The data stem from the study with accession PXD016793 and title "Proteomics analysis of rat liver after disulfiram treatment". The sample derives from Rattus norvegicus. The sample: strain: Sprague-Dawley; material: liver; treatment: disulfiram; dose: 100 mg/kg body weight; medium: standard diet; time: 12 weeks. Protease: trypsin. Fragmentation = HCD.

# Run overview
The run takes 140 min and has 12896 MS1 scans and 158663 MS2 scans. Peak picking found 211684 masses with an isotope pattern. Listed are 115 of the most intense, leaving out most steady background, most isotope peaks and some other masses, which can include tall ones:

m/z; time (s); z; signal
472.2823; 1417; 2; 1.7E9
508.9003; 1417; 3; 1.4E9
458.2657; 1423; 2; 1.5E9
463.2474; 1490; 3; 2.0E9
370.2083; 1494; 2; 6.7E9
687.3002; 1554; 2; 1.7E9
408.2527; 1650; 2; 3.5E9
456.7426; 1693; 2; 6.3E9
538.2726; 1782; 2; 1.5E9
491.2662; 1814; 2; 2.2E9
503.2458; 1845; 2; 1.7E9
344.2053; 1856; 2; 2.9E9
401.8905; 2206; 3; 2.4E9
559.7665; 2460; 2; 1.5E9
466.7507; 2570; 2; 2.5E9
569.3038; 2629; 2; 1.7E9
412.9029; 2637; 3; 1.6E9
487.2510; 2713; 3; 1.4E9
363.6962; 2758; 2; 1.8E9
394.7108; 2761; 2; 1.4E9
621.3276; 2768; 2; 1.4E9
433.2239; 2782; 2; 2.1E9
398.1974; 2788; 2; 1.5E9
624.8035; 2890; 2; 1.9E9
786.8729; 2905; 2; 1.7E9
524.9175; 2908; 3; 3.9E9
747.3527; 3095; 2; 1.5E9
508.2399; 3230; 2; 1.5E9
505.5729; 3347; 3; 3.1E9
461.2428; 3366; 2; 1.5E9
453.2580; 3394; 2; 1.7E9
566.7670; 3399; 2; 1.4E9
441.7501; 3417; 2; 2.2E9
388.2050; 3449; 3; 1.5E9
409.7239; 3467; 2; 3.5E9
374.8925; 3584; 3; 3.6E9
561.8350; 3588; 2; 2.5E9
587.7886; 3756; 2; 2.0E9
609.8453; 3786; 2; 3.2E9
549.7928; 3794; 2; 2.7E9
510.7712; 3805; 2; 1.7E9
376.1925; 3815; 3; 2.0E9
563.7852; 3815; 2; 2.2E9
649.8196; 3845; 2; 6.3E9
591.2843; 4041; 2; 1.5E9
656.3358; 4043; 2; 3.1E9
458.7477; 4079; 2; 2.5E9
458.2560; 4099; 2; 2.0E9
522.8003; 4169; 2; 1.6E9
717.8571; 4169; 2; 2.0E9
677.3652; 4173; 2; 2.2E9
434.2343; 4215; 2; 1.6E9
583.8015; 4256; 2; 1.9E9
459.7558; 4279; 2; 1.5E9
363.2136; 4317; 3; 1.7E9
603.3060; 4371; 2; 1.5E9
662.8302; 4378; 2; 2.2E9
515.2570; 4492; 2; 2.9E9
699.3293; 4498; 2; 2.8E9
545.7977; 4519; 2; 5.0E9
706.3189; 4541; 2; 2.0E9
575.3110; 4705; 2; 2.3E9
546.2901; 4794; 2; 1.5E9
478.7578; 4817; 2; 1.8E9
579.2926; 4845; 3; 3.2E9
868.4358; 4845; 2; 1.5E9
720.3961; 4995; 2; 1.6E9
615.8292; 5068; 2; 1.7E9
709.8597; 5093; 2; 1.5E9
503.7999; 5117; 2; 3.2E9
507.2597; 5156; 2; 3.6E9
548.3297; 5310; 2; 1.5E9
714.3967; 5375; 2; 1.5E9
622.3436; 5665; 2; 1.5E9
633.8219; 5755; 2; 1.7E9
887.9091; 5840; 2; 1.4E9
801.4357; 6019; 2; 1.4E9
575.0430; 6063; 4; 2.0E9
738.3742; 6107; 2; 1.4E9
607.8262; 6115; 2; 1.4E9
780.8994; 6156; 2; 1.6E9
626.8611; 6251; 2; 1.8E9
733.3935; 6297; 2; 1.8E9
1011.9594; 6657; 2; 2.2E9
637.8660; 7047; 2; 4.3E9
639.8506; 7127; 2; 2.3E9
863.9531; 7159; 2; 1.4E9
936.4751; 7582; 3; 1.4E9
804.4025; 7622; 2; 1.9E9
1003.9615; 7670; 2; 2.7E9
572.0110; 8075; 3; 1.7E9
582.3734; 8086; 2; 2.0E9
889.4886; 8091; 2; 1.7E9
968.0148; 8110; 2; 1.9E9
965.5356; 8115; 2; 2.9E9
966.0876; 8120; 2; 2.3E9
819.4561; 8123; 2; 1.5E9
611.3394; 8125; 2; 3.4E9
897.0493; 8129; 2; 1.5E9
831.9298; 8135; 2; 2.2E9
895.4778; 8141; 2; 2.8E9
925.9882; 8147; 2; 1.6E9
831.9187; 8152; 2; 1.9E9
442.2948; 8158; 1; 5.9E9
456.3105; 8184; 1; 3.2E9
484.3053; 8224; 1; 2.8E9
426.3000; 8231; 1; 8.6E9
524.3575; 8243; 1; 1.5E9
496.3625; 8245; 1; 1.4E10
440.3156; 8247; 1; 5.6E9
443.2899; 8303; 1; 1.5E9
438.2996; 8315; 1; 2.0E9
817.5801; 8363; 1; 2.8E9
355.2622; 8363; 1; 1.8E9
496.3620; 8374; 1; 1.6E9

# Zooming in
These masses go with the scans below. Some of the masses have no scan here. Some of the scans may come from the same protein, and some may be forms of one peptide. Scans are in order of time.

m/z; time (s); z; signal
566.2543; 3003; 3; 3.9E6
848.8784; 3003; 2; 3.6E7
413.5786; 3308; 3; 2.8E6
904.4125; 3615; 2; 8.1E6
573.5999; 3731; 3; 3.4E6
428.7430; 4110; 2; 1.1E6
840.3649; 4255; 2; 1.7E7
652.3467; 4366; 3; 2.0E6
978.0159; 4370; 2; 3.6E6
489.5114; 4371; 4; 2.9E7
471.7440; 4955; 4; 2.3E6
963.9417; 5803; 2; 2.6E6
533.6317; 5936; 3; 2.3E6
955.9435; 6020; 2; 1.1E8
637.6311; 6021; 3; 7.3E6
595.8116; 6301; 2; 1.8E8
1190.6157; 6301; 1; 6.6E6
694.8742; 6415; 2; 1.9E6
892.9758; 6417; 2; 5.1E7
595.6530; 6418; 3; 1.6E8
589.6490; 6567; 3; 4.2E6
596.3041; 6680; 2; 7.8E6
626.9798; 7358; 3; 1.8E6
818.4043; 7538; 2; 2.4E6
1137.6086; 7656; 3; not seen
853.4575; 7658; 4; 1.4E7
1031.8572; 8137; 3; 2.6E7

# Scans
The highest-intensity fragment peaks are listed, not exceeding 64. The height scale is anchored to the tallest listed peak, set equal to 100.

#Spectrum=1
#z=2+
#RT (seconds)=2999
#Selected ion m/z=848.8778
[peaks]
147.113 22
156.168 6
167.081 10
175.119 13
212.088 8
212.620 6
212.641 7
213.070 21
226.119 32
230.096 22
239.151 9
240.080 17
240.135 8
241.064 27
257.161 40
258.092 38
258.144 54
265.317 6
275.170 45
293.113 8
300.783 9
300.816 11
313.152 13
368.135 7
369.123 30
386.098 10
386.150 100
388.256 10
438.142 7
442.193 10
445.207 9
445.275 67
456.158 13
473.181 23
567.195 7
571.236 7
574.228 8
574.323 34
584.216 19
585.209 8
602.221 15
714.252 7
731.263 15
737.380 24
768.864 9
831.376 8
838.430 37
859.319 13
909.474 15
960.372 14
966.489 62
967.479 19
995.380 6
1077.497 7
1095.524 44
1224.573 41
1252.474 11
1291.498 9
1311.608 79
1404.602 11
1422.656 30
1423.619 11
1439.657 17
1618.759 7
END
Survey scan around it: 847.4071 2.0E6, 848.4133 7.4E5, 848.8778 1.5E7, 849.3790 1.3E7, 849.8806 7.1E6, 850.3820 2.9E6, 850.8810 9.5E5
Ranked matches:
* C[+57.0215]PQSEEGATYEGIQK | near certain
Protein: Cytosolic 10-formyltetrahydrofolate dehydrogenase (Aldh1l1, P28037)
Ions assigned:
* 147.113 = y1
* 226.119 = int PQ
* 230.096 = a2
* 240.080 = b2-H2O
* 257.161 = y2-H2O
* 258.092 = b2
* 258.144 = y2-NH3
* 275.170 = y2
* 293.113 = int YE
* 313.152 = int PQS
* 368.135 = b3-H2O
* 369.123 = b3-NH3
* 386.150 = b3
* 388.256 = y3
* 442.193 = int PQSE
* 445.275 = y4
* 456.158 = b4-NH3
* 473.181 = b4
* 571.236 = int PQSEE
* 574.228 = a5
* 574.323 = y5
* 584.216 = b5-H2O
* 602.221 = b5
* 714.252 = b6-NH3
* 731.263 = b6
* 737.380 = y6
* 768.864 = y14^2
* 838.430 = y7
* 859.319 = b8
* 909.474 = y8
* 960.372 = b9
* 966.489 = y9
* 1095.524 = y10
* 1224.573 = y11
* 1252.474 = b11
* 1291.498 = b12-H2O
* 1311.608 = y12
* 1422.656 = y13-NH3
* 1439.657 = y13

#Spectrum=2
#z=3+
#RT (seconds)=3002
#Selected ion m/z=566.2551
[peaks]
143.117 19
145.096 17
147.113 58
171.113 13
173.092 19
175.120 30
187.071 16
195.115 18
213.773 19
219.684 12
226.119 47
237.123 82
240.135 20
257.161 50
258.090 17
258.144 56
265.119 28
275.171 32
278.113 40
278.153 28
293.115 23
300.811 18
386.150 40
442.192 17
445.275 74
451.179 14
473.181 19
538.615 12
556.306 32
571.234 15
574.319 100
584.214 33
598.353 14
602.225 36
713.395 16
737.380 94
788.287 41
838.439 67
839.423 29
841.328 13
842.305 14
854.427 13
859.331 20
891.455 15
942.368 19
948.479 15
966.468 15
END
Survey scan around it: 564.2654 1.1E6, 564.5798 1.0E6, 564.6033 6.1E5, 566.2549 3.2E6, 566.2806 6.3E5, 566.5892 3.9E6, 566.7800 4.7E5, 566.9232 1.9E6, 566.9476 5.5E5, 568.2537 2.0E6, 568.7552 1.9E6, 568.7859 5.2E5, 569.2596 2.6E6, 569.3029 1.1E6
Same neutral mass as scan 1, at another charge and at about the same time. Recurring here: that scan's b4, b5, b8, y1, y2, y4, y5 and y6.
Ranked matches:
* C[+57.0215]PQSEEGATYEGIQK | near certain
Protein: Cytosolic 10-formyltetrahydrofolate dehydrogenase (Aldh1l1, P28037)
Ions assigned:
* 143.117 = int GI-CO
* 145.096 = int AT-CO
* 147.113 = y1
* 171.113 = int GI
* 173.092 = int AT
* 187.071 = int EG
* 226.119 = int PQ
* 237.123 = int TY-CO
* 257.161 = y2-H2O
* 258.090 = b2
* 258.144 = y2-NH3
* 265.119 = int TY
* 275.171 = y2
* 293.115 = int YE
* 386.150 = b3
* 442.192 = int PQSE
* 445.275 = y4
* 451.179 = int TYEG
* 473.181 = b4
* 556.306 = y5-H2O
* 571.234 = int PQSEE
* 574.319 = y5
* 584.214 = b5-H2O
* 602.225 = b5
* 737.380 = y6
* 788.287 = b7
* 842.305 = b8-NH3
* 859.331 = b8
* 891.455 = y8-H2O
* 942.368 = b9-H2O
* 948.479 = y9-H2O

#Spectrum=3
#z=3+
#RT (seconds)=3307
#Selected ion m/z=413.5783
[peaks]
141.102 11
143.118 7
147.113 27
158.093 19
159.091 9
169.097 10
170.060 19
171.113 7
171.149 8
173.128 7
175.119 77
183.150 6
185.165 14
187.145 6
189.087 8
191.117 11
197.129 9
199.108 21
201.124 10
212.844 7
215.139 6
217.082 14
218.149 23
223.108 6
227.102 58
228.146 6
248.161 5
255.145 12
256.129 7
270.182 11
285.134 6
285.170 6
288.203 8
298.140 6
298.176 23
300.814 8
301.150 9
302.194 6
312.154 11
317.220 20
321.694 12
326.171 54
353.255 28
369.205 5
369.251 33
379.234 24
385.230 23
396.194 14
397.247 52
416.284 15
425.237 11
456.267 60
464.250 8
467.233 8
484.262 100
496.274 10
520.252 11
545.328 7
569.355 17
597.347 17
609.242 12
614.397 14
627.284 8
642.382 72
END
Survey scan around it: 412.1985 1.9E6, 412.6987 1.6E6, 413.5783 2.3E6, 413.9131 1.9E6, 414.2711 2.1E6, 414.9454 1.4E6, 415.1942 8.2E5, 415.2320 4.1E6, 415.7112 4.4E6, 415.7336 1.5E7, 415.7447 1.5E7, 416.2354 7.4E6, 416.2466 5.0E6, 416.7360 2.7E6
Ranked matches:
* ARGQALPEVVAK | near certain
Protein: Cytosolic 10-formyltetrahydrofolate dehydrogenase (Aldh1l1, P28037)
Ions assigned:
* 147.113 = y1
* 201.124 = y2-NH3
* 218.149 = y2
* 228.146 = b2
* 270.182 = int VVA
* 285.170 = b3
* 317.220 = y3
* 321.694 = y6^2
* 326.171 = int PEV
* 396.194 = b4-NH3
* 416.284 = y4
* 425.237 = int PEVV
* 456.267 = a5
* 467.233 = b5-NH3
* 484.262 = b5
* 496.274 = int PEVVA
* 545.328 = y5
* 569.355 = a6
* 597.347 = b6
* 642.382 = y6

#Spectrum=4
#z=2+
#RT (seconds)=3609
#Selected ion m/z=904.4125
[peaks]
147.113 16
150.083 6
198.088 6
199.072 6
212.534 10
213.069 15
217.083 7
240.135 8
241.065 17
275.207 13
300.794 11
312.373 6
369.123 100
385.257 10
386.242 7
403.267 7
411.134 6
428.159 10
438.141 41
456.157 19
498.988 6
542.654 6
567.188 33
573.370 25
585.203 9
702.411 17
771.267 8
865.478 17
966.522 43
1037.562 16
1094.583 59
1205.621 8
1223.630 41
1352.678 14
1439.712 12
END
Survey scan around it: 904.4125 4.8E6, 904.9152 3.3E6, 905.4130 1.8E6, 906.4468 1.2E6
Ranked matches:
* C[+39.9949]PQSEEGATYEGIQKK | likely
Protein: Cytosolic 10-formyltetrahydrofolate dehydrogenase (Aldh1l1, P28037), if the peptide is right
Ions assigned:
* 147.113 = y1
* 199.072 = int SE-H2O
* 213.069 = a2
* 217.083 = int SE
* 241.065 = b2
* 275.207 = y2
* 369.123 = b3
* 385.257 = y3-H2O
* 386.242 = y3-NH3
* 403.267 = y3
* 428.159 = a4
* 438.141 = b4-H2O
* 456.157 = b4
* 567.188 = b5-H2O
* 573.370 = y5
* 585.203 = b5
* 702.411 = y6
* 771.267 = b7
* 865.478 = y7
* 966.522 = y8
* 1037.562 = y9
* 1094.583 = y10
* 1205.621 = y11-H2O
* 1223.630 = y11
* 1352.678 = y12
* 1439.712 = y13

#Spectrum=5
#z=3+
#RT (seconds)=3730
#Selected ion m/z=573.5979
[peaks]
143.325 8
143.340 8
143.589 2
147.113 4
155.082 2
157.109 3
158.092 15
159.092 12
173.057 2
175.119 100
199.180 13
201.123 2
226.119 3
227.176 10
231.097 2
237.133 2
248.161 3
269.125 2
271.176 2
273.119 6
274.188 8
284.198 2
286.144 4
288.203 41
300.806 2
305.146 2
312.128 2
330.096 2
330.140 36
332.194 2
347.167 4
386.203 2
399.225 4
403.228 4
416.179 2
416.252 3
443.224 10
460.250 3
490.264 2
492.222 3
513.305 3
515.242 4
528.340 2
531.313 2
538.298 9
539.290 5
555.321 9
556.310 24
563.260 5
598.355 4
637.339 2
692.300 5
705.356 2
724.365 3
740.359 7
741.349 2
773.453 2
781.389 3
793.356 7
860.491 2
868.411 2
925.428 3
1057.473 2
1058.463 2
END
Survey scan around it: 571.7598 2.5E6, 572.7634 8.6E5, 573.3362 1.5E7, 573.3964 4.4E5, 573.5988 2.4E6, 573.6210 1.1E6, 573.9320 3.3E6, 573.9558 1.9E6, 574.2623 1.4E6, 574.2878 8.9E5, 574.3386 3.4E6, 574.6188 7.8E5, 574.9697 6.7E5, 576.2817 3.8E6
Ranked matches:
* GN[+0.9840]DKVPGAWTEAC[+57.0215]GQK | very likely
Protein: Cytosolic 10-formyltetrahydrofolate dehydrogenase (Aldh1l1, P28037)
Ions assigned:
* 147.113 = y1
* 159.092 = Imm-W
* 173.057 = b2
* 332.194 = y3
* 416.179 = b4
* 492.222 = y4
* 515.242 = b5
* 563.260 = y5
* 692.300 = y6
* 740.359 = b8
* 793.356 = y7

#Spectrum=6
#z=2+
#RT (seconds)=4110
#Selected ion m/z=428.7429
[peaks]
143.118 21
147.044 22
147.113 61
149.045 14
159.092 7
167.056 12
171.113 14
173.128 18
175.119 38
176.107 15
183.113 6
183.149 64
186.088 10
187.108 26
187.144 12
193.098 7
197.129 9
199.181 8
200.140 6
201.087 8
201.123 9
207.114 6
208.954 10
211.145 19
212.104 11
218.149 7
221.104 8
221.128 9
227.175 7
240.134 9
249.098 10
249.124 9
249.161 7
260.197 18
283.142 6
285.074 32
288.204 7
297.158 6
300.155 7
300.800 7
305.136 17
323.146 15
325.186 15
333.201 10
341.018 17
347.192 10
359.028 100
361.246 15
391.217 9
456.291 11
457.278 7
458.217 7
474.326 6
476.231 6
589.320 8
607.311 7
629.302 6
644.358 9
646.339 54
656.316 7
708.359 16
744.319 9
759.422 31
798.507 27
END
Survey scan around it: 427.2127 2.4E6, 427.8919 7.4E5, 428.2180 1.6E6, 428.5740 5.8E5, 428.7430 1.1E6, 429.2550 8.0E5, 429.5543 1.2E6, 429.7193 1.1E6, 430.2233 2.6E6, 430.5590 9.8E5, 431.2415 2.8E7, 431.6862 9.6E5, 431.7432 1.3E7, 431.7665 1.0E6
Ranked matches:
* PLGLEAEK | near certain
Protein: Cytosolic 10-formyltetrahydrofolate dehydrogenase (Aldh1l1, P28037)
Ions assigned:
* 147.113 = y1
* 183.149 = a2
* 211.145 = b2
* 300.155 = int GLE
* 347.192 = y3
* 458.217 = y4-H2O
* 476.231 = y4
* 589.320 = y5
* 646.339 = y6
* 759.422 = y7

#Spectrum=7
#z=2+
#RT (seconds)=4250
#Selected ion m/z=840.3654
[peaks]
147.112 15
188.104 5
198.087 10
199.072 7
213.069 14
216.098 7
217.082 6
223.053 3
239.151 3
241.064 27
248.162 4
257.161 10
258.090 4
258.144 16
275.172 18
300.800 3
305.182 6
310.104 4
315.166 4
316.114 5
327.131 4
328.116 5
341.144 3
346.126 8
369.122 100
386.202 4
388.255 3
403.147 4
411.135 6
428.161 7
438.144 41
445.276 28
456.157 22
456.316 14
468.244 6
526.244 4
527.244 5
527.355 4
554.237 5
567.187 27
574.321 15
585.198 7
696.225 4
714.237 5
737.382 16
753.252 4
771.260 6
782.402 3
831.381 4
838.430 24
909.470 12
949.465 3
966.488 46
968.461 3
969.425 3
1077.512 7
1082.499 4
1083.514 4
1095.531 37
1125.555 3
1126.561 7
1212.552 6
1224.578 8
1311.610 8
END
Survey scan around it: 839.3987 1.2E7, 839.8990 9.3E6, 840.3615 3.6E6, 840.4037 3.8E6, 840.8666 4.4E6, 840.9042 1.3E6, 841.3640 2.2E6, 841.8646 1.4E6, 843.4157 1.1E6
Against scan 1, this peptide measures about 17.02 Da lighter. Recurring here: scan 1's y5, y6, y7, y8, y9, y10, y11 and y12. Shifted by that mass: that scan's b2 to 241.064, b3 to 369.122, b4 to 456.157, b5 to 585.198, b6 to 714.237.
Ranked matches:
* C[+39.9949]PQSEEGATYEGIQK | likely
Protein: Cytosolic 10-formyltetrahydrofolate dehydrogenase (Aldh1l1, P28037), if the peptide is right
Ions assigned:
* 147.112 = y1
* 188.104 = int QS-CO
* 198.087 = int QS-H2O
* 199.072 = int SE-H2O
* 213.069 = a2
* 216.098 = int QS
* 217.082 = int SE
* 223.053 = b2-H2O
* 241.064 = b2
* 257.161 = y2-H2O
* 258.144 = y2-NH3
* 275.172 = y2
* 316.114 = int EEG
* 328.116 = int SEE-H2O
* 346.126 = int SEE
* 369.122 = b3
* 388.255 = y3
* 403.147 = int SEEG
* 428.161 = a4
* 438.144 = b4-H2O
* 445.276 = y4
* 456.157 = b4
* 567.187 = b5-H2O
* 574.321 = y5
* 585.198 = b5
* 696.225 = b6-H2O
* 714.237 = b6
* 737.382 = y6
* 753.252 = b7-H2O
* 771.260 = b7
* 838.430 = y7
* 909.470 = y8
* 949.465 = y9-NH3
* 966.488 = y9
* 1077.512 = y10-H2O
* 1095.531 = y10
* 1224.578 = y11
* 1311.610 = y12

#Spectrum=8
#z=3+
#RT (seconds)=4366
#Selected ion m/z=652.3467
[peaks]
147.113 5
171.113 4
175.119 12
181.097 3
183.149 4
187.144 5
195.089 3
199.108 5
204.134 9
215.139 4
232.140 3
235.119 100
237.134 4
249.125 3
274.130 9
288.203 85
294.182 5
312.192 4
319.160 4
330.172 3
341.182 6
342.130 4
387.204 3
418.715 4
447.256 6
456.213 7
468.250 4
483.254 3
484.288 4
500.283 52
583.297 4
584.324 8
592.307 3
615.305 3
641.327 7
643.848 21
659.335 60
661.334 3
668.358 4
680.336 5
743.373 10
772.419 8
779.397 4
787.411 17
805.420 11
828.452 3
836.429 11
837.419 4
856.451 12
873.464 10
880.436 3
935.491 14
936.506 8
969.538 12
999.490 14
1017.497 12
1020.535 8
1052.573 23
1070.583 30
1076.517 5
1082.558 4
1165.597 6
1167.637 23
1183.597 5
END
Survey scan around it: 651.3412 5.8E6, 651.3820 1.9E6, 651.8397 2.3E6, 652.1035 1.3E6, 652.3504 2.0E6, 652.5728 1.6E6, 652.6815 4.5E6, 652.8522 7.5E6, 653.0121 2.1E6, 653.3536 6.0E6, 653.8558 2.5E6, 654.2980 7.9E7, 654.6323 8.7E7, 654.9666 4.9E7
Ranked matches:
* KEGHEVVGVFTIPDKDGK | near certain
Protein: Cytosolic 10-formyltetrahydrofolate dehydrogenase (Aldh1l1, P28037)
Ions assigned:
* 147.113 = y1
* 204.134 = y2
* 294.182 = int TIP-H2O
* 312.192 = int TIP
* 319.160 = y3
* 330.172 = y6^2
* 341.182 = int PDK
* 418.715 = b8^2
* 447.256 = y4
* 468.250 = b9^2
* 583.297 = b11-H2O^2
* 592.307 = b11^2
* 641.327 = y6-H2O
* 659.335 = y6
* 680.336 = b6
* 772.419 = y7
* 779.397 = b7
* 836.429 = b8
* 873.464 = y8
* 935.491 = b9
* 1020.535 = y9
* 1082.558 = b10
* 1165.597 = b11-H2O
* 1183.597 = b11

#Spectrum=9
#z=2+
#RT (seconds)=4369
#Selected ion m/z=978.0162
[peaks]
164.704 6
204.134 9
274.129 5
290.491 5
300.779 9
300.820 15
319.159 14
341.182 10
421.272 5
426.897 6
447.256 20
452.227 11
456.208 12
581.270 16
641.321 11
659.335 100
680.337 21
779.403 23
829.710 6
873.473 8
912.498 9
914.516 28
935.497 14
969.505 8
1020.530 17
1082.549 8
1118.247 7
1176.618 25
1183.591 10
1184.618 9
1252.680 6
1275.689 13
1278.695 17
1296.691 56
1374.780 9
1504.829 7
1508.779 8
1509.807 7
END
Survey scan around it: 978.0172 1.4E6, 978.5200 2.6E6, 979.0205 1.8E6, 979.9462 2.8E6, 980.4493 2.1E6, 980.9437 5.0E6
Same neutral mass as scan 8, in a different charge state and at about the same time. Recurring here: scan 8's b10, b11, y2, y3, y4, y6, y8 and y9.
Ranked matches:
* KEGHEVVGVFTIPDKDGK | near certain
Protein: Cytosolic 10-formyltetrahydrofolate dehydrogenase (Aldh1l1, P28037)
Ions assigned:
* 204.134 = y2
* 319.159 = y3
* 341.182 = int PDK
* 447.256 = y4
* 452.227 = b4
* 456.208 = int PDKD
* 581.270 = b5
* 641.321 = y6-H2O
* 659.335 = y6
* 680.337 = b6
* 779.403 = b7
* 873.473 = y8
* 935.497 = b9
* 969.505 = prec-NH3^2
* 1020.530 = y9
* 1082.549 = b10
* 1176.618 = y11
* 1183.591 = b11
* 1275.689 = y12
* 1278.695 = b12-H2O
* 1296.691 = b12
* 1374.780 = y13
* 1508.779 = b14

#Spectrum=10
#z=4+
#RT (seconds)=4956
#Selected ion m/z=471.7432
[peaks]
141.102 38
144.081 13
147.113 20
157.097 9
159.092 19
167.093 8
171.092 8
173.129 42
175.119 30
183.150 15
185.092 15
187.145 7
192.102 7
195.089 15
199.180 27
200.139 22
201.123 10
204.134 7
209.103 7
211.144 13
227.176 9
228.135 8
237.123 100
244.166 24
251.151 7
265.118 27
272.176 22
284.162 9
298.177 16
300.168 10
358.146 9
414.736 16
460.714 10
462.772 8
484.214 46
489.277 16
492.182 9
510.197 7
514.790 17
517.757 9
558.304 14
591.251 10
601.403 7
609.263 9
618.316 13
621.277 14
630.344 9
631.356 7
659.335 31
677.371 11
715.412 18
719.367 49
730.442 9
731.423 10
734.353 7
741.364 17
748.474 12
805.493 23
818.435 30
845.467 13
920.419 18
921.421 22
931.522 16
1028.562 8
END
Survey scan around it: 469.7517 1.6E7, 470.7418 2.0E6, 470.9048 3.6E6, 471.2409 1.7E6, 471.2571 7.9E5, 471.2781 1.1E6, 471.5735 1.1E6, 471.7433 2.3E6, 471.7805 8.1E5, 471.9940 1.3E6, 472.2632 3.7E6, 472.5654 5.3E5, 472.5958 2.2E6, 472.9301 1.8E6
Ranked matches:
* [+57.0215]-EGHEVVGVFTIPDKDGK | long shot
* EGH[+57.0215]EVVGVFTIPDKDGK | long shot
Protein: Cytosolic 10-formyltetrahydrofolate dehydrogenase (Aldh1l1, P28037), if the peptide is right
Ions assigned for the first candidate:
* 147.113 = y1
* 204.134 = y2
* 492.182 = b4-H2O
* 510.197 = b4
* 591.251 = b5-H2O
* 609.263 = b5
* 659.335 = y6

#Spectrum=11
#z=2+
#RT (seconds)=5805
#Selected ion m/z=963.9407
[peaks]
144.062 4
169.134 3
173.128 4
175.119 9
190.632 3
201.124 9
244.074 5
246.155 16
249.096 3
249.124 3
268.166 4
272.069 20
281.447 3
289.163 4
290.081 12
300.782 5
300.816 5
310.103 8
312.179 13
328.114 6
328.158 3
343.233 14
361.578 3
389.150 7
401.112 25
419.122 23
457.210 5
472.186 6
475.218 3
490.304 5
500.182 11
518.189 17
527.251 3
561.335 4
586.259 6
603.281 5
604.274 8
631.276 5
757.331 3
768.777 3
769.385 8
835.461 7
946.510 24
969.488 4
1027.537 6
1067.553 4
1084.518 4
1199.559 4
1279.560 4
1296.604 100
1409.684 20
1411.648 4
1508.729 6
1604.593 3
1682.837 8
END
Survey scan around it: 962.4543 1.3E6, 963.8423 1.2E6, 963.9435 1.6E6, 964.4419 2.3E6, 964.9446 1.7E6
Ranked matches: none found

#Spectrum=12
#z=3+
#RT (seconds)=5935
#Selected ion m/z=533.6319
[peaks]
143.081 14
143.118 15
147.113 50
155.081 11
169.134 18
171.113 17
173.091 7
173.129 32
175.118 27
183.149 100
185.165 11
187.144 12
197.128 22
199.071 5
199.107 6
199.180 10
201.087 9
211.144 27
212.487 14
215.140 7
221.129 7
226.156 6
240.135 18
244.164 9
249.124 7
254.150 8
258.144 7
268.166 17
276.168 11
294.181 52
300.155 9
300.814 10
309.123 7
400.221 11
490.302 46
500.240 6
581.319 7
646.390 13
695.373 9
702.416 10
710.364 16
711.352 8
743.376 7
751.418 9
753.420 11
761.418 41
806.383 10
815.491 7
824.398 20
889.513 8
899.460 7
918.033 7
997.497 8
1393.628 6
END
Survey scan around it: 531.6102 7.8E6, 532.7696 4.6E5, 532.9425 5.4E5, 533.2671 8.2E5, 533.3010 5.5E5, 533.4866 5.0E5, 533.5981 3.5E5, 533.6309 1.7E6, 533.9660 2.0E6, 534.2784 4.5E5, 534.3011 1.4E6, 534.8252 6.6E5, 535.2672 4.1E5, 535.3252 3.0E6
Ranked matches:
* PLGLEAEKDGVPVFK | near certain
Protein: Cytosolic 10-formyltetrahydrofolate dehydrogenase (Aldh1l1, P28037)
Ions assigned:
* 143.118 = int LG-CO
* 147.113 = y1
* 171.113 = int LG
* 173.091 = int EA-CO
* 183.149 = a2
* 197.128 = y3^2
* 201.087 = int EA
* 211.144 = b2
* 240.135 = int EK-H2O
* 254.150 = int GVP
* 258.144 = int EK
* 268.166 = b3
* 276.168 = y2-H2O
* 294.181 = y2
* 300.155 = int GLE
* 400.221 = int KDGV
* 490.302 = y4
* 646.390 = y6
* 751.418 = y14^2
* 761.418 = y7
* 889.513 = y8

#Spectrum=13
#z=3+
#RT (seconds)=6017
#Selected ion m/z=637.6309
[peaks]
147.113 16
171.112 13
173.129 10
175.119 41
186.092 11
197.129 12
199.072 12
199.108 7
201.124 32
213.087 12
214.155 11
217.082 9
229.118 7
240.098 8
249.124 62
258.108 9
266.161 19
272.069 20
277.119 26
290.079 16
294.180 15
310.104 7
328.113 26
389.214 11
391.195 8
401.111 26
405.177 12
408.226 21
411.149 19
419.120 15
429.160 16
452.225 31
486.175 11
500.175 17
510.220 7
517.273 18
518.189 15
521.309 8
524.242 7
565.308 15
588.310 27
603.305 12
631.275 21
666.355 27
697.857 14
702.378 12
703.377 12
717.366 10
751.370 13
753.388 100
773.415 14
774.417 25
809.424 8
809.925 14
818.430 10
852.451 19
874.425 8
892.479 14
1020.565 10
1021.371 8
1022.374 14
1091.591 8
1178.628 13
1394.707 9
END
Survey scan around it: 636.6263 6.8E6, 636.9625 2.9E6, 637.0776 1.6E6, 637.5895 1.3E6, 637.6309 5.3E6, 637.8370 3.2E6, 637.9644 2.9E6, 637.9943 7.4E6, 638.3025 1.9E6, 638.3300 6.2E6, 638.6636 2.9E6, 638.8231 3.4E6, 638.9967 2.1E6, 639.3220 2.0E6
Ranked matches:
* EC[+57.0215]EVLPDDTVSTLYNR | near certain
Protein: Cytosolic 10-formyltetrahydrofolate dehydrogenase (Aldh1l1, P28037)
Ions assigned:
* 175.119 = y1
* 272.069 = b2-H2O
* 290.079 = b2
* 328.113 = int PDD
* 391.195 = int LYN
* 401.111 = b3-H2O
* 419.120 = b3
* 429.160 = int PDDT
* 452.225 = y3
* 500.175 = b4-H2O
* 518.189 = b4
* 565.308 = y4
* 631.275 = b5
* 666.355 = y5
* 753.388 = y6
* 852.451 = y7
Likely interfering peptide: FEQLSESAKEELINFK [z=3] - y1 147.113, b2 277.119, y2 294.180, b3 405.177, y3 408.226, y4 521.309, y7 892.479, y8 1020.565, y12 1394.707

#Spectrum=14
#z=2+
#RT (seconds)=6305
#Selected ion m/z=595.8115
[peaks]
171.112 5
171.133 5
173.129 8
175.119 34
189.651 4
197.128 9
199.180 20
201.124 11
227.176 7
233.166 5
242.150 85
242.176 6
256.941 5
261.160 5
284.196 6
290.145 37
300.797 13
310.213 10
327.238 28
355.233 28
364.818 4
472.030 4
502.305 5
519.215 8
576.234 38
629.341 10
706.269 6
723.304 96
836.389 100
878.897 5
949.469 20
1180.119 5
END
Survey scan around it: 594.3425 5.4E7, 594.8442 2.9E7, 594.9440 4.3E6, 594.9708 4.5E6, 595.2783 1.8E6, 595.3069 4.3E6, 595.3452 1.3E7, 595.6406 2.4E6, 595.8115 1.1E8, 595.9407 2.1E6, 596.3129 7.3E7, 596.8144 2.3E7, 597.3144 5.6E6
Ranked matches:
* AGLILFGNDDR | near certain
Protein: Cytosolic 10-formyltetrahydrofolate dehydrogenase (Aldh1l1, P28037)
Ions assigned:
* 171.112 = int GL
* 175.119 = y1
* 199.180 = int LI-CO
* 227.176 = int LI
* 233.166 = int LF-CO
* 242.150 = b3
* 261.160 = int LF
* 284.196 = int GLI
* 290.145 = y2
* 327.238 = a4
* 355.233 = b4
* 519.215 = y4
* 576.234 = y5
* 723.304 = y6
* 836.389 = y7
* 949.469 = y8

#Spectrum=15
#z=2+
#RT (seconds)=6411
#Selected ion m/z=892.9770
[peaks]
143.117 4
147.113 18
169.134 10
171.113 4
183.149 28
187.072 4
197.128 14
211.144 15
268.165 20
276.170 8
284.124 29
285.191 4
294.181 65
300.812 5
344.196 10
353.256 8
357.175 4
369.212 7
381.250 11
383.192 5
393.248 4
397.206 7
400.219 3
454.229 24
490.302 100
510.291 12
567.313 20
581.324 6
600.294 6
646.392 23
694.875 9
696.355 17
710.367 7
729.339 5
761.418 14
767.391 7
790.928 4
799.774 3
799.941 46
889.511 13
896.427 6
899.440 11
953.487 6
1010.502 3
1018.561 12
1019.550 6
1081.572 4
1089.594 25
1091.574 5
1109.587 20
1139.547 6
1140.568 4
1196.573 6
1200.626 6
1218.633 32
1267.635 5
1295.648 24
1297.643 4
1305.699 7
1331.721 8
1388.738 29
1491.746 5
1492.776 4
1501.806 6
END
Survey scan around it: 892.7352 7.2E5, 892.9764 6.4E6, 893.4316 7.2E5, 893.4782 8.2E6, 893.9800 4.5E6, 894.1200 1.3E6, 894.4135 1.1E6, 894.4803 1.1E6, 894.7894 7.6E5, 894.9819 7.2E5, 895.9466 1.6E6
Against scan 12, this peptide measures about 186.07 Da heavier. Recurring here: scan 12's y1, y2, y4, y6, y7 and y8. Moved by the same mass: scan 12's b2 to 397.206 (b4 here), b3 to 454.229 (b5 here).
Ranked matches:
* ADPLGLEAEKDGVPVFK | near certain
Protein: Cytosolic 10-formyltetrahydrofolate dehydrogenase (Aldh1l1, P28037)
Ions assigned:
* 143.117 = int LG-CO
* 147.113 = y1
* 169.134 = int VP-CO
* 171.113 = int LG
* 183.149 = int PL-CO
* 187.072 = b2
* 197.128 = int VP
* 211.144 = int PL
* 268.165 = int PLG
* 276.170 = y2-H2O
* 284.124 = b3
* 294.181 = y2
* 344.196 = int PVF
* 369.212 = a4
* 381.250 = int PLGL
* 383.192 = int DPLG
* 393.248 = y3
* 397.206 = b4
* 400.219 = int KDGV
* 454.229 = b5
* 490.302 = y4
* 510.291 = int PLGLE
* 567.313 = b6
* 581.324 = int PLGLEA
* 646.392 = y6
* 694.875 = y13^2
* 696.355 = b7
* 761.418 = y7
* 767.391 = b8
* 790.928 = y15-H2O^2
* 799.941 = y15^2
* 889.511 = y8
* 896.427 = b9
* 1018.561 = y9
* 1089.594 = y10
* 1139.547 = b11
* 1196.573 = b12
* 1200.626 = y11-H2O
* 1218.633 = y11
* 1295.648 = b13
* 1331.721 = y12
* 1388.738 = y13
* 1501.806 = y14

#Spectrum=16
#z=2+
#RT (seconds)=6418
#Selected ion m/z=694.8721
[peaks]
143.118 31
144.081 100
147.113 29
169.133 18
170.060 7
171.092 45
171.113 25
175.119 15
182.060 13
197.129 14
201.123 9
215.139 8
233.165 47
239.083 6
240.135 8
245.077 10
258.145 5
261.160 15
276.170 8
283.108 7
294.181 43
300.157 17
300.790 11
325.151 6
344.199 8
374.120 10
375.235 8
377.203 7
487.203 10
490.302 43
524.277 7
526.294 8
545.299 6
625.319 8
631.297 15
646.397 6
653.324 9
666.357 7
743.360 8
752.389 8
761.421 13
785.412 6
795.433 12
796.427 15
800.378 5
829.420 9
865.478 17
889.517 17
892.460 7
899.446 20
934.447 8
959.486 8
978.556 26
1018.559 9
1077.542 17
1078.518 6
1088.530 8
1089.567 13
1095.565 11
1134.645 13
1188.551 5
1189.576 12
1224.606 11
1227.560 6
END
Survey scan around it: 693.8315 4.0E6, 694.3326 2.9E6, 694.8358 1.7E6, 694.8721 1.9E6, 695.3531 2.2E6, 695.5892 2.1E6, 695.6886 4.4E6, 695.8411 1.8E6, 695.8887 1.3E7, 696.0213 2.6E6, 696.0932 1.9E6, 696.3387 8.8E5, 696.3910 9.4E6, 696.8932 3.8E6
Compared with scan 12, the neutral mass is about 210.14 Da lighter. Recurring here: that scan's y1, y2, y4, y6, y7 and y8.
Ranked matches:
* GLEAEKDGVPVFK | near certain
Protein: Cytosolic 10-formyltetrahydrofolate dehydrogenase (Aldh1l1, P28037)
Ions assigned:
* 143.118 = a2
* 147.113 = y1
* 171.113 = b2
* 276.170 = y2-H2O
* 294.181 = y2
* 300.157 = b3
* 344.199 = int PVF
* 490.302 = y4
* 545.299 = y10^2
* 646.397 = y6
* 666.357 = y12^2
* 743.360 = b7
* 761.421 = y7
* 800.378 = b8
* 889.517 = y8
* 899.446 = b9
* 1018.559 = y9
* 1077.542 = b11-H2O
* 1095.565 = b11

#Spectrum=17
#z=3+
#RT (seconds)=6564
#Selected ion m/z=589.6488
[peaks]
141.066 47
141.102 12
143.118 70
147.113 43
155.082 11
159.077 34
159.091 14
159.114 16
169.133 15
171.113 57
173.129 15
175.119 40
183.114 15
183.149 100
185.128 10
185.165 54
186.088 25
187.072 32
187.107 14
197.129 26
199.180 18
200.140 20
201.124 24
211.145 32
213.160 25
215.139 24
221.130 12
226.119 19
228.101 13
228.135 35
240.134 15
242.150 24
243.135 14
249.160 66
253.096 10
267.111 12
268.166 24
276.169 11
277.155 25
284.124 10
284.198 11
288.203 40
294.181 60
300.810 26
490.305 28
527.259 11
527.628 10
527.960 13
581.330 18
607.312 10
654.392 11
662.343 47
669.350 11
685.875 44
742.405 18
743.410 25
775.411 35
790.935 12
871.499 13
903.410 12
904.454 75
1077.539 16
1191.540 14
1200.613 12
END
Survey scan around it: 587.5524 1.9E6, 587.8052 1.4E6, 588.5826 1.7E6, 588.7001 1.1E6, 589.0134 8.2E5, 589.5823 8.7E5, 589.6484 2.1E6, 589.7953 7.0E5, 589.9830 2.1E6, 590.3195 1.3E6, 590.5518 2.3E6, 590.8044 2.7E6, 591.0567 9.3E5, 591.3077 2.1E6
Relative to scan 15, this peptide measures about 18.01 Da lighter. Recurring here: that scan's b2, b3, y1, y2 and y4. Shifted by that mass, divided by the ion's charge: scan 15's y7 to 743.410, y8 to 871.499, y11 to 1200.613, y13^2 to 685.875, y15^2 to 790.935.
Ranked matches:
* ADPLGLEAEKD[-18.0106]GVPVFK | very likely
Protein: Cytosolic 10-formyltetrahydrofolate dehydrogenase (Aldh1l1, P28037)
Ions assigned:
* 147.113 = y1
* 159.077 = a2
* 187.072 = b2
* 197.129 = y3^2
* 268.166 = int PLG
* 276.169 = y2-H2O
* 277.155 = y2-NH3
* 284.124 = b3
* 284.198 = int LGL
* 294.181 = y2
* 490.305 = y4
* 527.628 = y15^3
* 527.960 = y15^3 isotope
* 581.330 = int PLGLEA
* 685.875 = y13^2
* 742.405 = y14^2
* 743.410 = y7
* 790.935 = y15^2
* 871.499 = y8
* 1200.613 = y11

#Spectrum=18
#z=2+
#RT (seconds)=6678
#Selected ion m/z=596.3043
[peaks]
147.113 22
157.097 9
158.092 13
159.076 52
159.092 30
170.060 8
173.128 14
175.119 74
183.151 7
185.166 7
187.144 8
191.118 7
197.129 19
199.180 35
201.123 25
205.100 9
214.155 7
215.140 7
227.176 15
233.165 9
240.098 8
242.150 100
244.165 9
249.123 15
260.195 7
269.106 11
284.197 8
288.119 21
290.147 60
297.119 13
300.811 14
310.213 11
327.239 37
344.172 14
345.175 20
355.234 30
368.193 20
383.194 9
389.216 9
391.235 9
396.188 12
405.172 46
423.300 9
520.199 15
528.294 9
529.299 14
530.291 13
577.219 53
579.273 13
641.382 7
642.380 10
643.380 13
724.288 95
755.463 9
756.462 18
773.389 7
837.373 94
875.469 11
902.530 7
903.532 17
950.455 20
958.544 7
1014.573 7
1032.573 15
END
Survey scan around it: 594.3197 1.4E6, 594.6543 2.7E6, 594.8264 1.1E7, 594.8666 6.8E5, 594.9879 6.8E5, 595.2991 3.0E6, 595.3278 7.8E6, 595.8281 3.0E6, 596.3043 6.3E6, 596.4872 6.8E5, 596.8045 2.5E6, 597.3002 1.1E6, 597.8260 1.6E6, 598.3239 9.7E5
Relative to scan 14, the neutral mass is about 0.99 Da heavier. Shared peaks include that scan's b3, b4, y1 and y2. Moved by the same mass: that scan's y4 to 520.199, y5 to 577.219, y6 to 724.288, y7 to 837.373, y8 to 950.455.
Ranked matches:
* AGLILFGN[+0.9840]DDR | near certain
Protein: Cytosolic 10-formyltetrahydrofolate dehydrogenase (Aldh1l1, P28037)
Ions assigned:
* 158.092 = y1-NH3
* 175.119 = y1
* 199.180 = int LI-CO
* 214.155 = a3
* 227.176 = int LI
* 242.150 = b3
* 284.197 = int GLI
* 290.147 = y2
* 327.239 = a4
* 355.234 = b4
* 405.172 = y3
* 520.199 = y4
* 577.219 = y5
* 724.288 = y6
* 837.373 = y7
* 950.455 = y8

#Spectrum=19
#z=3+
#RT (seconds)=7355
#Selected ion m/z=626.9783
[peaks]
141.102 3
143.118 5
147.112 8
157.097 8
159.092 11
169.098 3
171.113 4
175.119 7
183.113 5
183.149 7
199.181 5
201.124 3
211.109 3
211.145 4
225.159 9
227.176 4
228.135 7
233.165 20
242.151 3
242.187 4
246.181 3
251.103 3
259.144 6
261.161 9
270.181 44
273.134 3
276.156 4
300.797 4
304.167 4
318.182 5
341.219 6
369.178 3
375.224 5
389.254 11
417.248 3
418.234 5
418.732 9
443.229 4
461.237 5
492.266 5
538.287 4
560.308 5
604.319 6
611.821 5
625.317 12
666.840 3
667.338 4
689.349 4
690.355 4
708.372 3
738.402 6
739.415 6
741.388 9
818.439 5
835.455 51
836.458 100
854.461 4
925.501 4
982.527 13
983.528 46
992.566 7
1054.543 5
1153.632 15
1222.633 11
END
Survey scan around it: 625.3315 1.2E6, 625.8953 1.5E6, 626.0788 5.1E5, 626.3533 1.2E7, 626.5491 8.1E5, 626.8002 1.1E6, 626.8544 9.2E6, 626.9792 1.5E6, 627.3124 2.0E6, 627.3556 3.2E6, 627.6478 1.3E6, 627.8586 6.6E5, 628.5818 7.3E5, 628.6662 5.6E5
Ranked matches:
* INWDQPAEAIHNW[+15.9949]IR | toss-up
Protein: Cytosolic 10-formyltetrahydrofolate dehydrogenase (Aldh1l1, P28037), if the peptide is right
Ions assigned:
* 159.092 = Imm-W
* 175.119 = y1
* 211.109 = b2-NH3
* 228.135 = b2
* 604.319 = y4
* 611.821 = y10^2
* 666.840 = y11-H2O^2
* 667.338 = y11-NH3^2
* 854.461 = y6
* 925.501 = y7
* 1054.543 = y8
* 1222.633 = y10

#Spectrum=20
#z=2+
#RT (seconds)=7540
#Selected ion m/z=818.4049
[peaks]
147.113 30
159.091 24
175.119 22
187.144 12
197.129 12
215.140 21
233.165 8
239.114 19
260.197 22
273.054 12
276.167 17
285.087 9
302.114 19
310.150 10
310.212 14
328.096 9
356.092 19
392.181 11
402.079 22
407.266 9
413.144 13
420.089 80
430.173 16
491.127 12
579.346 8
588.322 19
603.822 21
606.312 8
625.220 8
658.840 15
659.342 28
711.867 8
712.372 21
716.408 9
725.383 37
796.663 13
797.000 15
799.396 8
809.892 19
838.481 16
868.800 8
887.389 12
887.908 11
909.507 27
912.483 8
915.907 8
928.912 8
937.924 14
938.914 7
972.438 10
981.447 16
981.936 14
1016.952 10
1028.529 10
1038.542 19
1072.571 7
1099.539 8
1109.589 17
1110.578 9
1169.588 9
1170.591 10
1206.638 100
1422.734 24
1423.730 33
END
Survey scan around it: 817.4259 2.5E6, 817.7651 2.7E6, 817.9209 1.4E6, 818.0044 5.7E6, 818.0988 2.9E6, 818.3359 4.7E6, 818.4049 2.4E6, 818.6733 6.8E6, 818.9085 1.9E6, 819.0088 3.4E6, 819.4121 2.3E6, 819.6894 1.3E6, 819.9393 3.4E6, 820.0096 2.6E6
Ranked matches:
* WDQPAEAIHNWIR | near certain
Protein: Cytosolic 10-formyltetrahydrofolate dehydrogenase (Aldh1l1, P28037)
Ions assigned:
* 159.091 = Imm-W
* 175.119 = y1
* 302.114 = b2
* 413.144 = b3-NH3
* 430.173 = b3
* 588.322 = y4
* 603.822 = y10^2
* 658.840 = y11-H2O^2
* 659.342 = y11-NH3^2
* 725.383 = y5
* 809.892 = prec-NH3^2
* 909.507 = y7
* 1038.542 = y8
* 1109.589 = y9
* 1206.638 = y10

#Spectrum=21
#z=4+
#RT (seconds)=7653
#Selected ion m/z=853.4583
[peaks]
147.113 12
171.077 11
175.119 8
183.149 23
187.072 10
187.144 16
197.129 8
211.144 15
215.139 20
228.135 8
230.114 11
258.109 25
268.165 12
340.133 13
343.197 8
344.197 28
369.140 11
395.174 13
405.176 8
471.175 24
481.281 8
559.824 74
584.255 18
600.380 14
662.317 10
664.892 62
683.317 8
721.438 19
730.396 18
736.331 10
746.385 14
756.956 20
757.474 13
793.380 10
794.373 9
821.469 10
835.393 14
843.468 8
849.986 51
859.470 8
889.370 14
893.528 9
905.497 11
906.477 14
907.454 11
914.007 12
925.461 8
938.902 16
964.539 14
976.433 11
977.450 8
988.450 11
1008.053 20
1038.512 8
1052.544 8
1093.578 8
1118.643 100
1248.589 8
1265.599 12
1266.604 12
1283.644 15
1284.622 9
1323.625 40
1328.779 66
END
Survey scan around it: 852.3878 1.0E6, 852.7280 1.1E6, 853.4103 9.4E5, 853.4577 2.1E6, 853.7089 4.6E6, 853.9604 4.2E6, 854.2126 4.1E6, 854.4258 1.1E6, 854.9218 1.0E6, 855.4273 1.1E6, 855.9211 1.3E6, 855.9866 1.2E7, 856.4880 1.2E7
Ranked matches:
* LTFFNSTLNTSGLSTQGEALPIPGAHRPGVVTK | very likely
Protein: Cytosolic 10-formyltetrahydrofolate dehydrogenase (Aldh1l1, P28037)
Ions assigned:
* 147.113 = y1
* 183.149 = int LP-CO
* 187.072 = int GE
* 187.144 = a2
* 197.129 = b2-H2O
* 211.144 = int LP
* 215.139 = b2
* 228.135 = int LN
* 230.114 = int TQ
* 258.109 = int GEA
* 268.165 = int IPG
* 344.197 = b3-H2O
* 559.824 = y11^2
* 600.380 = y6
* 664.892 = y13^2
* 721.438 = y14^2
* 756.956 = y15^2
* 793.380 = b7-H2O
* 794.373 = b7-NH3
* 821.469 = y16^2
* 849.986 = y17^2
* 893.528 = y8
* 905.497 = y18-NH3^2
* 906.477 = b8-H2O
* 907.454 = b8-NH3
* 914.007 = y18^2
* 964.539 = y19^2
* 1008.053 = y20^2
* 1038.512 = b9
* 1118.643 = y11
* 1265.599 = b12-H2O
* 1266.604 = b12-NH3
* 1283.644 = b12
* 1328.779 = y13

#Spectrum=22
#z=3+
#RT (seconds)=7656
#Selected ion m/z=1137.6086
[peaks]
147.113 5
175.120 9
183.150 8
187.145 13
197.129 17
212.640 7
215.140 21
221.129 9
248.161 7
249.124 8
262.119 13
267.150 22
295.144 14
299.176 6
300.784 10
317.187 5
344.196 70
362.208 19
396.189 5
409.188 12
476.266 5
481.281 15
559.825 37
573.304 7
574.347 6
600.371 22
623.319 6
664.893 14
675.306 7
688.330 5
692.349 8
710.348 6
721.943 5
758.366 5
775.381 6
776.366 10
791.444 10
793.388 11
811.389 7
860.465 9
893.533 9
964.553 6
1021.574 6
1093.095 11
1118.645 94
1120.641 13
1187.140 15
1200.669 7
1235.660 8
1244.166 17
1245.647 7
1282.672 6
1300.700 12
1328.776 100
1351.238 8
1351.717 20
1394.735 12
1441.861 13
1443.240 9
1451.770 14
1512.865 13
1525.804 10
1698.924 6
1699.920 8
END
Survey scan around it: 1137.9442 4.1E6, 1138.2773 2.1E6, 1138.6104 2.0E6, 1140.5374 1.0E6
The same neutral mass as scan 21, at another charge and at about the same time. The peaks in common include that scan's b2, y1, y6, y8, y11, y11^2, y13 and y13^2.
Ranked matches:
* LTFFNSTLNTSGLSTQGEALPIPGAHRPGVVTK | near certain
Protein: Cytosolic 10-formyltetrahydrofolate dehydrogenase (Aldh1l1, P28037)
Ions assigned:
* 147.113 = y1
* 187.145 = a2
* 197.129 = b2-H2O
* 215.140 = b2
* 221.129 = int TF-CO
* 248.161 = y2
* 249.124 = int TF
* 262.119 = int FN
* 267.150 = int FF-CO
* 295.144 = int FF
* 344.196 = b3-H2O
* 362.208 = b3
* 396.189 = int TFF
* 409.188 = int FFN
* 559.825 = y11^2
* 600.371 = y6
* 623.319 = b5
* 664.893 = y13^2
* 692.349 = b6-H2O
* 710.348 = b6
* 793.388 = b7-H2O
* 811.389 = b7
* 893.533 = y8
* 964.553 = y9
* 1021.574 = y10
* 1093.095 = y22^2
* 1118.645 = y11
* 1187.140 = y24^2
* 1235.660 = y25-NH3^2
* 1244.166 = y25^2
* 1300.700 = y26^2
* 1328.776 = y13
* 1351.238 = y27^2
* 1394.735 = y28^2
* 1441.861 = y14
* 1443.240 = y29-NH3^2
* 1451.770 = y29^2

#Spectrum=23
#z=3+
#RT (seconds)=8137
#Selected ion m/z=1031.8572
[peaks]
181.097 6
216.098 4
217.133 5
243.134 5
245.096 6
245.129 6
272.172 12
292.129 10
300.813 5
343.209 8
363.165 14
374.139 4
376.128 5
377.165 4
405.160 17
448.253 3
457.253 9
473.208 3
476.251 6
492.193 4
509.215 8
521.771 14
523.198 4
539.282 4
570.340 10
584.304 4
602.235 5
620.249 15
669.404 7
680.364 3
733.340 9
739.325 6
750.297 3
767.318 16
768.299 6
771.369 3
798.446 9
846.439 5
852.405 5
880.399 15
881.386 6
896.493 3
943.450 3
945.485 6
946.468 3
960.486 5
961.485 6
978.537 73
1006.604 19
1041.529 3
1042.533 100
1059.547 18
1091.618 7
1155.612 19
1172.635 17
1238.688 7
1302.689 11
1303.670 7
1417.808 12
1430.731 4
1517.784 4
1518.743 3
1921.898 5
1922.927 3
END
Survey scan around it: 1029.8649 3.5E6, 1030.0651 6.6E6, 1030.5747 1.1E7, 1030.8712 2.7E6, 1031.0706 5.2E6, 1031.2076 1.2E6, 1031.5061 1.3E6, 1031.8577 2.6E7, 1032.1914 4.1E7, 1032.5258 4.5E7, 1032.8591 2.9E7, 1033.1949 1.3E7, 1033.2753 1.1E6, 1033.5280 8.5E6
Ranked matches:
* YQALGAELNVLPFC[+57.0215]SQFIPM[+15.9949]EVINAPR | near certain
Protein: Cytosolic 10-formyltetrahydrofolate dehydrogenase (Aldh1l1, P28037)
Ions assigned:
* 216.098 = int SQ
* 217.133 = int PF-CO
* 243.134 = int EL
* 245.096 = int PM[+15.9949]
* 245.129 = int PF
* 272.172 = y2
* 292.129 = b2
* 343.209 = y3
* 363.165 = b3
* 374.139 = int PM[+15.9949]E
* 376.128 = int C[+57.0215]SQ
* 405.160 = int PFC[+57.0215]
* 448.253 = a4
* 457.253 = y4
* 473.208 = int PM[+15.9949]EV
* 476.251 = b4
* 492.193 = int PFC[+57.0215]S
* 521.771 = y9^2
* 523.198 = int FC[+57.0215]SQ
* 570.340 = y5
* 620.249 = int PFC[+57.0215]SQ
* 669.404 = y6
* 733.340 = b7
* 767.318 = int PFC[+57.0215]SQF
* 798.446 = y7
* 846.439 = b8
* 943.450 = b9-NH3
* 945.485 = y8
* 960.486 = b9
* 961.485 = y16^2
* 978.537 = y9-CH4SO
* 1041.529 = b10-H2O
* 1042.533 = y9
* 1059.547 = b10
* 1091.618 = y10-CH4SO
* 1155.612 = y10
* 1172.635 = b11
* 1238.688 = y11-CH4SO
* 1302.689 = y11
* 1430.731 = y12
* 1517.784 = y13
* 1921.898 = y16

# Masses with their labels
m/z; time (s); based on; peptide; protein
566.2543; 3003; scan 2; C[+57.0215]PQSEEGATYEGIQK; Aldh1l1
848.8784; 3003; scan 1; C[+57.0215]PQSEEGATYEGIQK; Aldh1l1
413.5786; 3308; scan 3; ARGQALPEVVAK; Aldh1l1
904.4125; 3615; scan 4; C[+39.9949]PQSEEGATYEGIQKK (uncertain); Aldh1l1, if the peptide is right
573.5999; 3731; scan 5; GN[+0.9840]DKVPGAWTEAC[+57.0215]GQK; Aldh1l1
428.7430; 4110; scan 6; PLGLEAEK; Aldh1l1
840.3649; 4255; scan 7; C[+39.9949]PQSEEGATYEGIQK (uncertain); Aldh1l1, if the peptide is right
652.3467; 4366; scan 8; KEGHEVVGVFTIPDKDGK; Aldh1l1
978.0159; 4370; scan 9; KEGHEVVGVFTIPDKDGK; Aldh1l1
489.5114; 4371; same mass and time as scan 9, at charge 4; KEGHEVVGVFTIPDKDGK; Aldh1l1
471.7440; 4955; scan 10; [+57.0215]-EGHEVVGVFTIPDKDGK (only a guess); Aldh1l1, if the peptide is right
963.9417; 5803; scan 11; unassigned; -
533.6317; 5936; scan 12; PLGLEAEKDGVPVFK; Aldh1l1
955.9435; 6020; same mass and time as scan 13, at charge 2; EC[+57.0215]EVLPDDTVSTLYNR; Aldh1l1
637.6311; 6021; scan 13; EC[+57.0215]EVLPDDTVSTLYNR; Aldh1l1
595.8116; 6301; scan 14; AGLILFGNDDR; Aldh1l1
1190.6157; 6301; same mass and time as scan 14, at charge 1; AGLILFGNDDR; Aldh1l1
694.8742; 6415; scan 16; GLEAEKDGVPVFK; Aldh1l1
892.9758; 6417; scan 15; ADPLGLEAEKDGVPVFK; Aldh1l1
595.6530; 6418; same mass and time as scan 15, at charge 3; ADPLGLEAEKDGVPVFK; Aldh1l1
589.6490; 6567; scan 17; ADPLGLEAEKD[-18.0106]GVPVFK; Aldh1l1
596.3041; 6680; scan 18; AGLILFGN[+0.9840]DDR; Aldh1l1
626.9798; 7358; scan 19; INWDQPAEAIHNW[+15.9949]IR (only a guess); Aldh1l1, if the peptide is right
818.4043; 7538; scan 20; WDQPAEAIHNWIR; Aldh1l1
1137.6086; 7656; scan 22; LTFFNSTLNTSGLSTQGEALPIPGAHRPGVVTK; Aldh1l1
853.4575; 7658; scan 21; LTFFNSTLNTSGLSTQGEALPIPGAHRPGVVTK; Aldh1l1
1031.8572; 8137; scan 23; YQALGAELNVLPFC[+57.0215]SQFIPM[+15.9949]EVINAPR; Aldh1l1

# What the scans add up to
- Scans 1, 2, 3, 5, 6, 8, 9, 12, 13, 14, 15, 16, 17, 18, 20, 21, 22 and 23: 13 peptides of Cytosolic 10-formyltetrahydrofolate dehydrogenase (Aldh1l1, P28037). These scans cover residues 21-55, 61-99, 151-166, 191-205 and 213-285 of its 902 residues. Scans 4, 7, 10 and 19 may belong here too.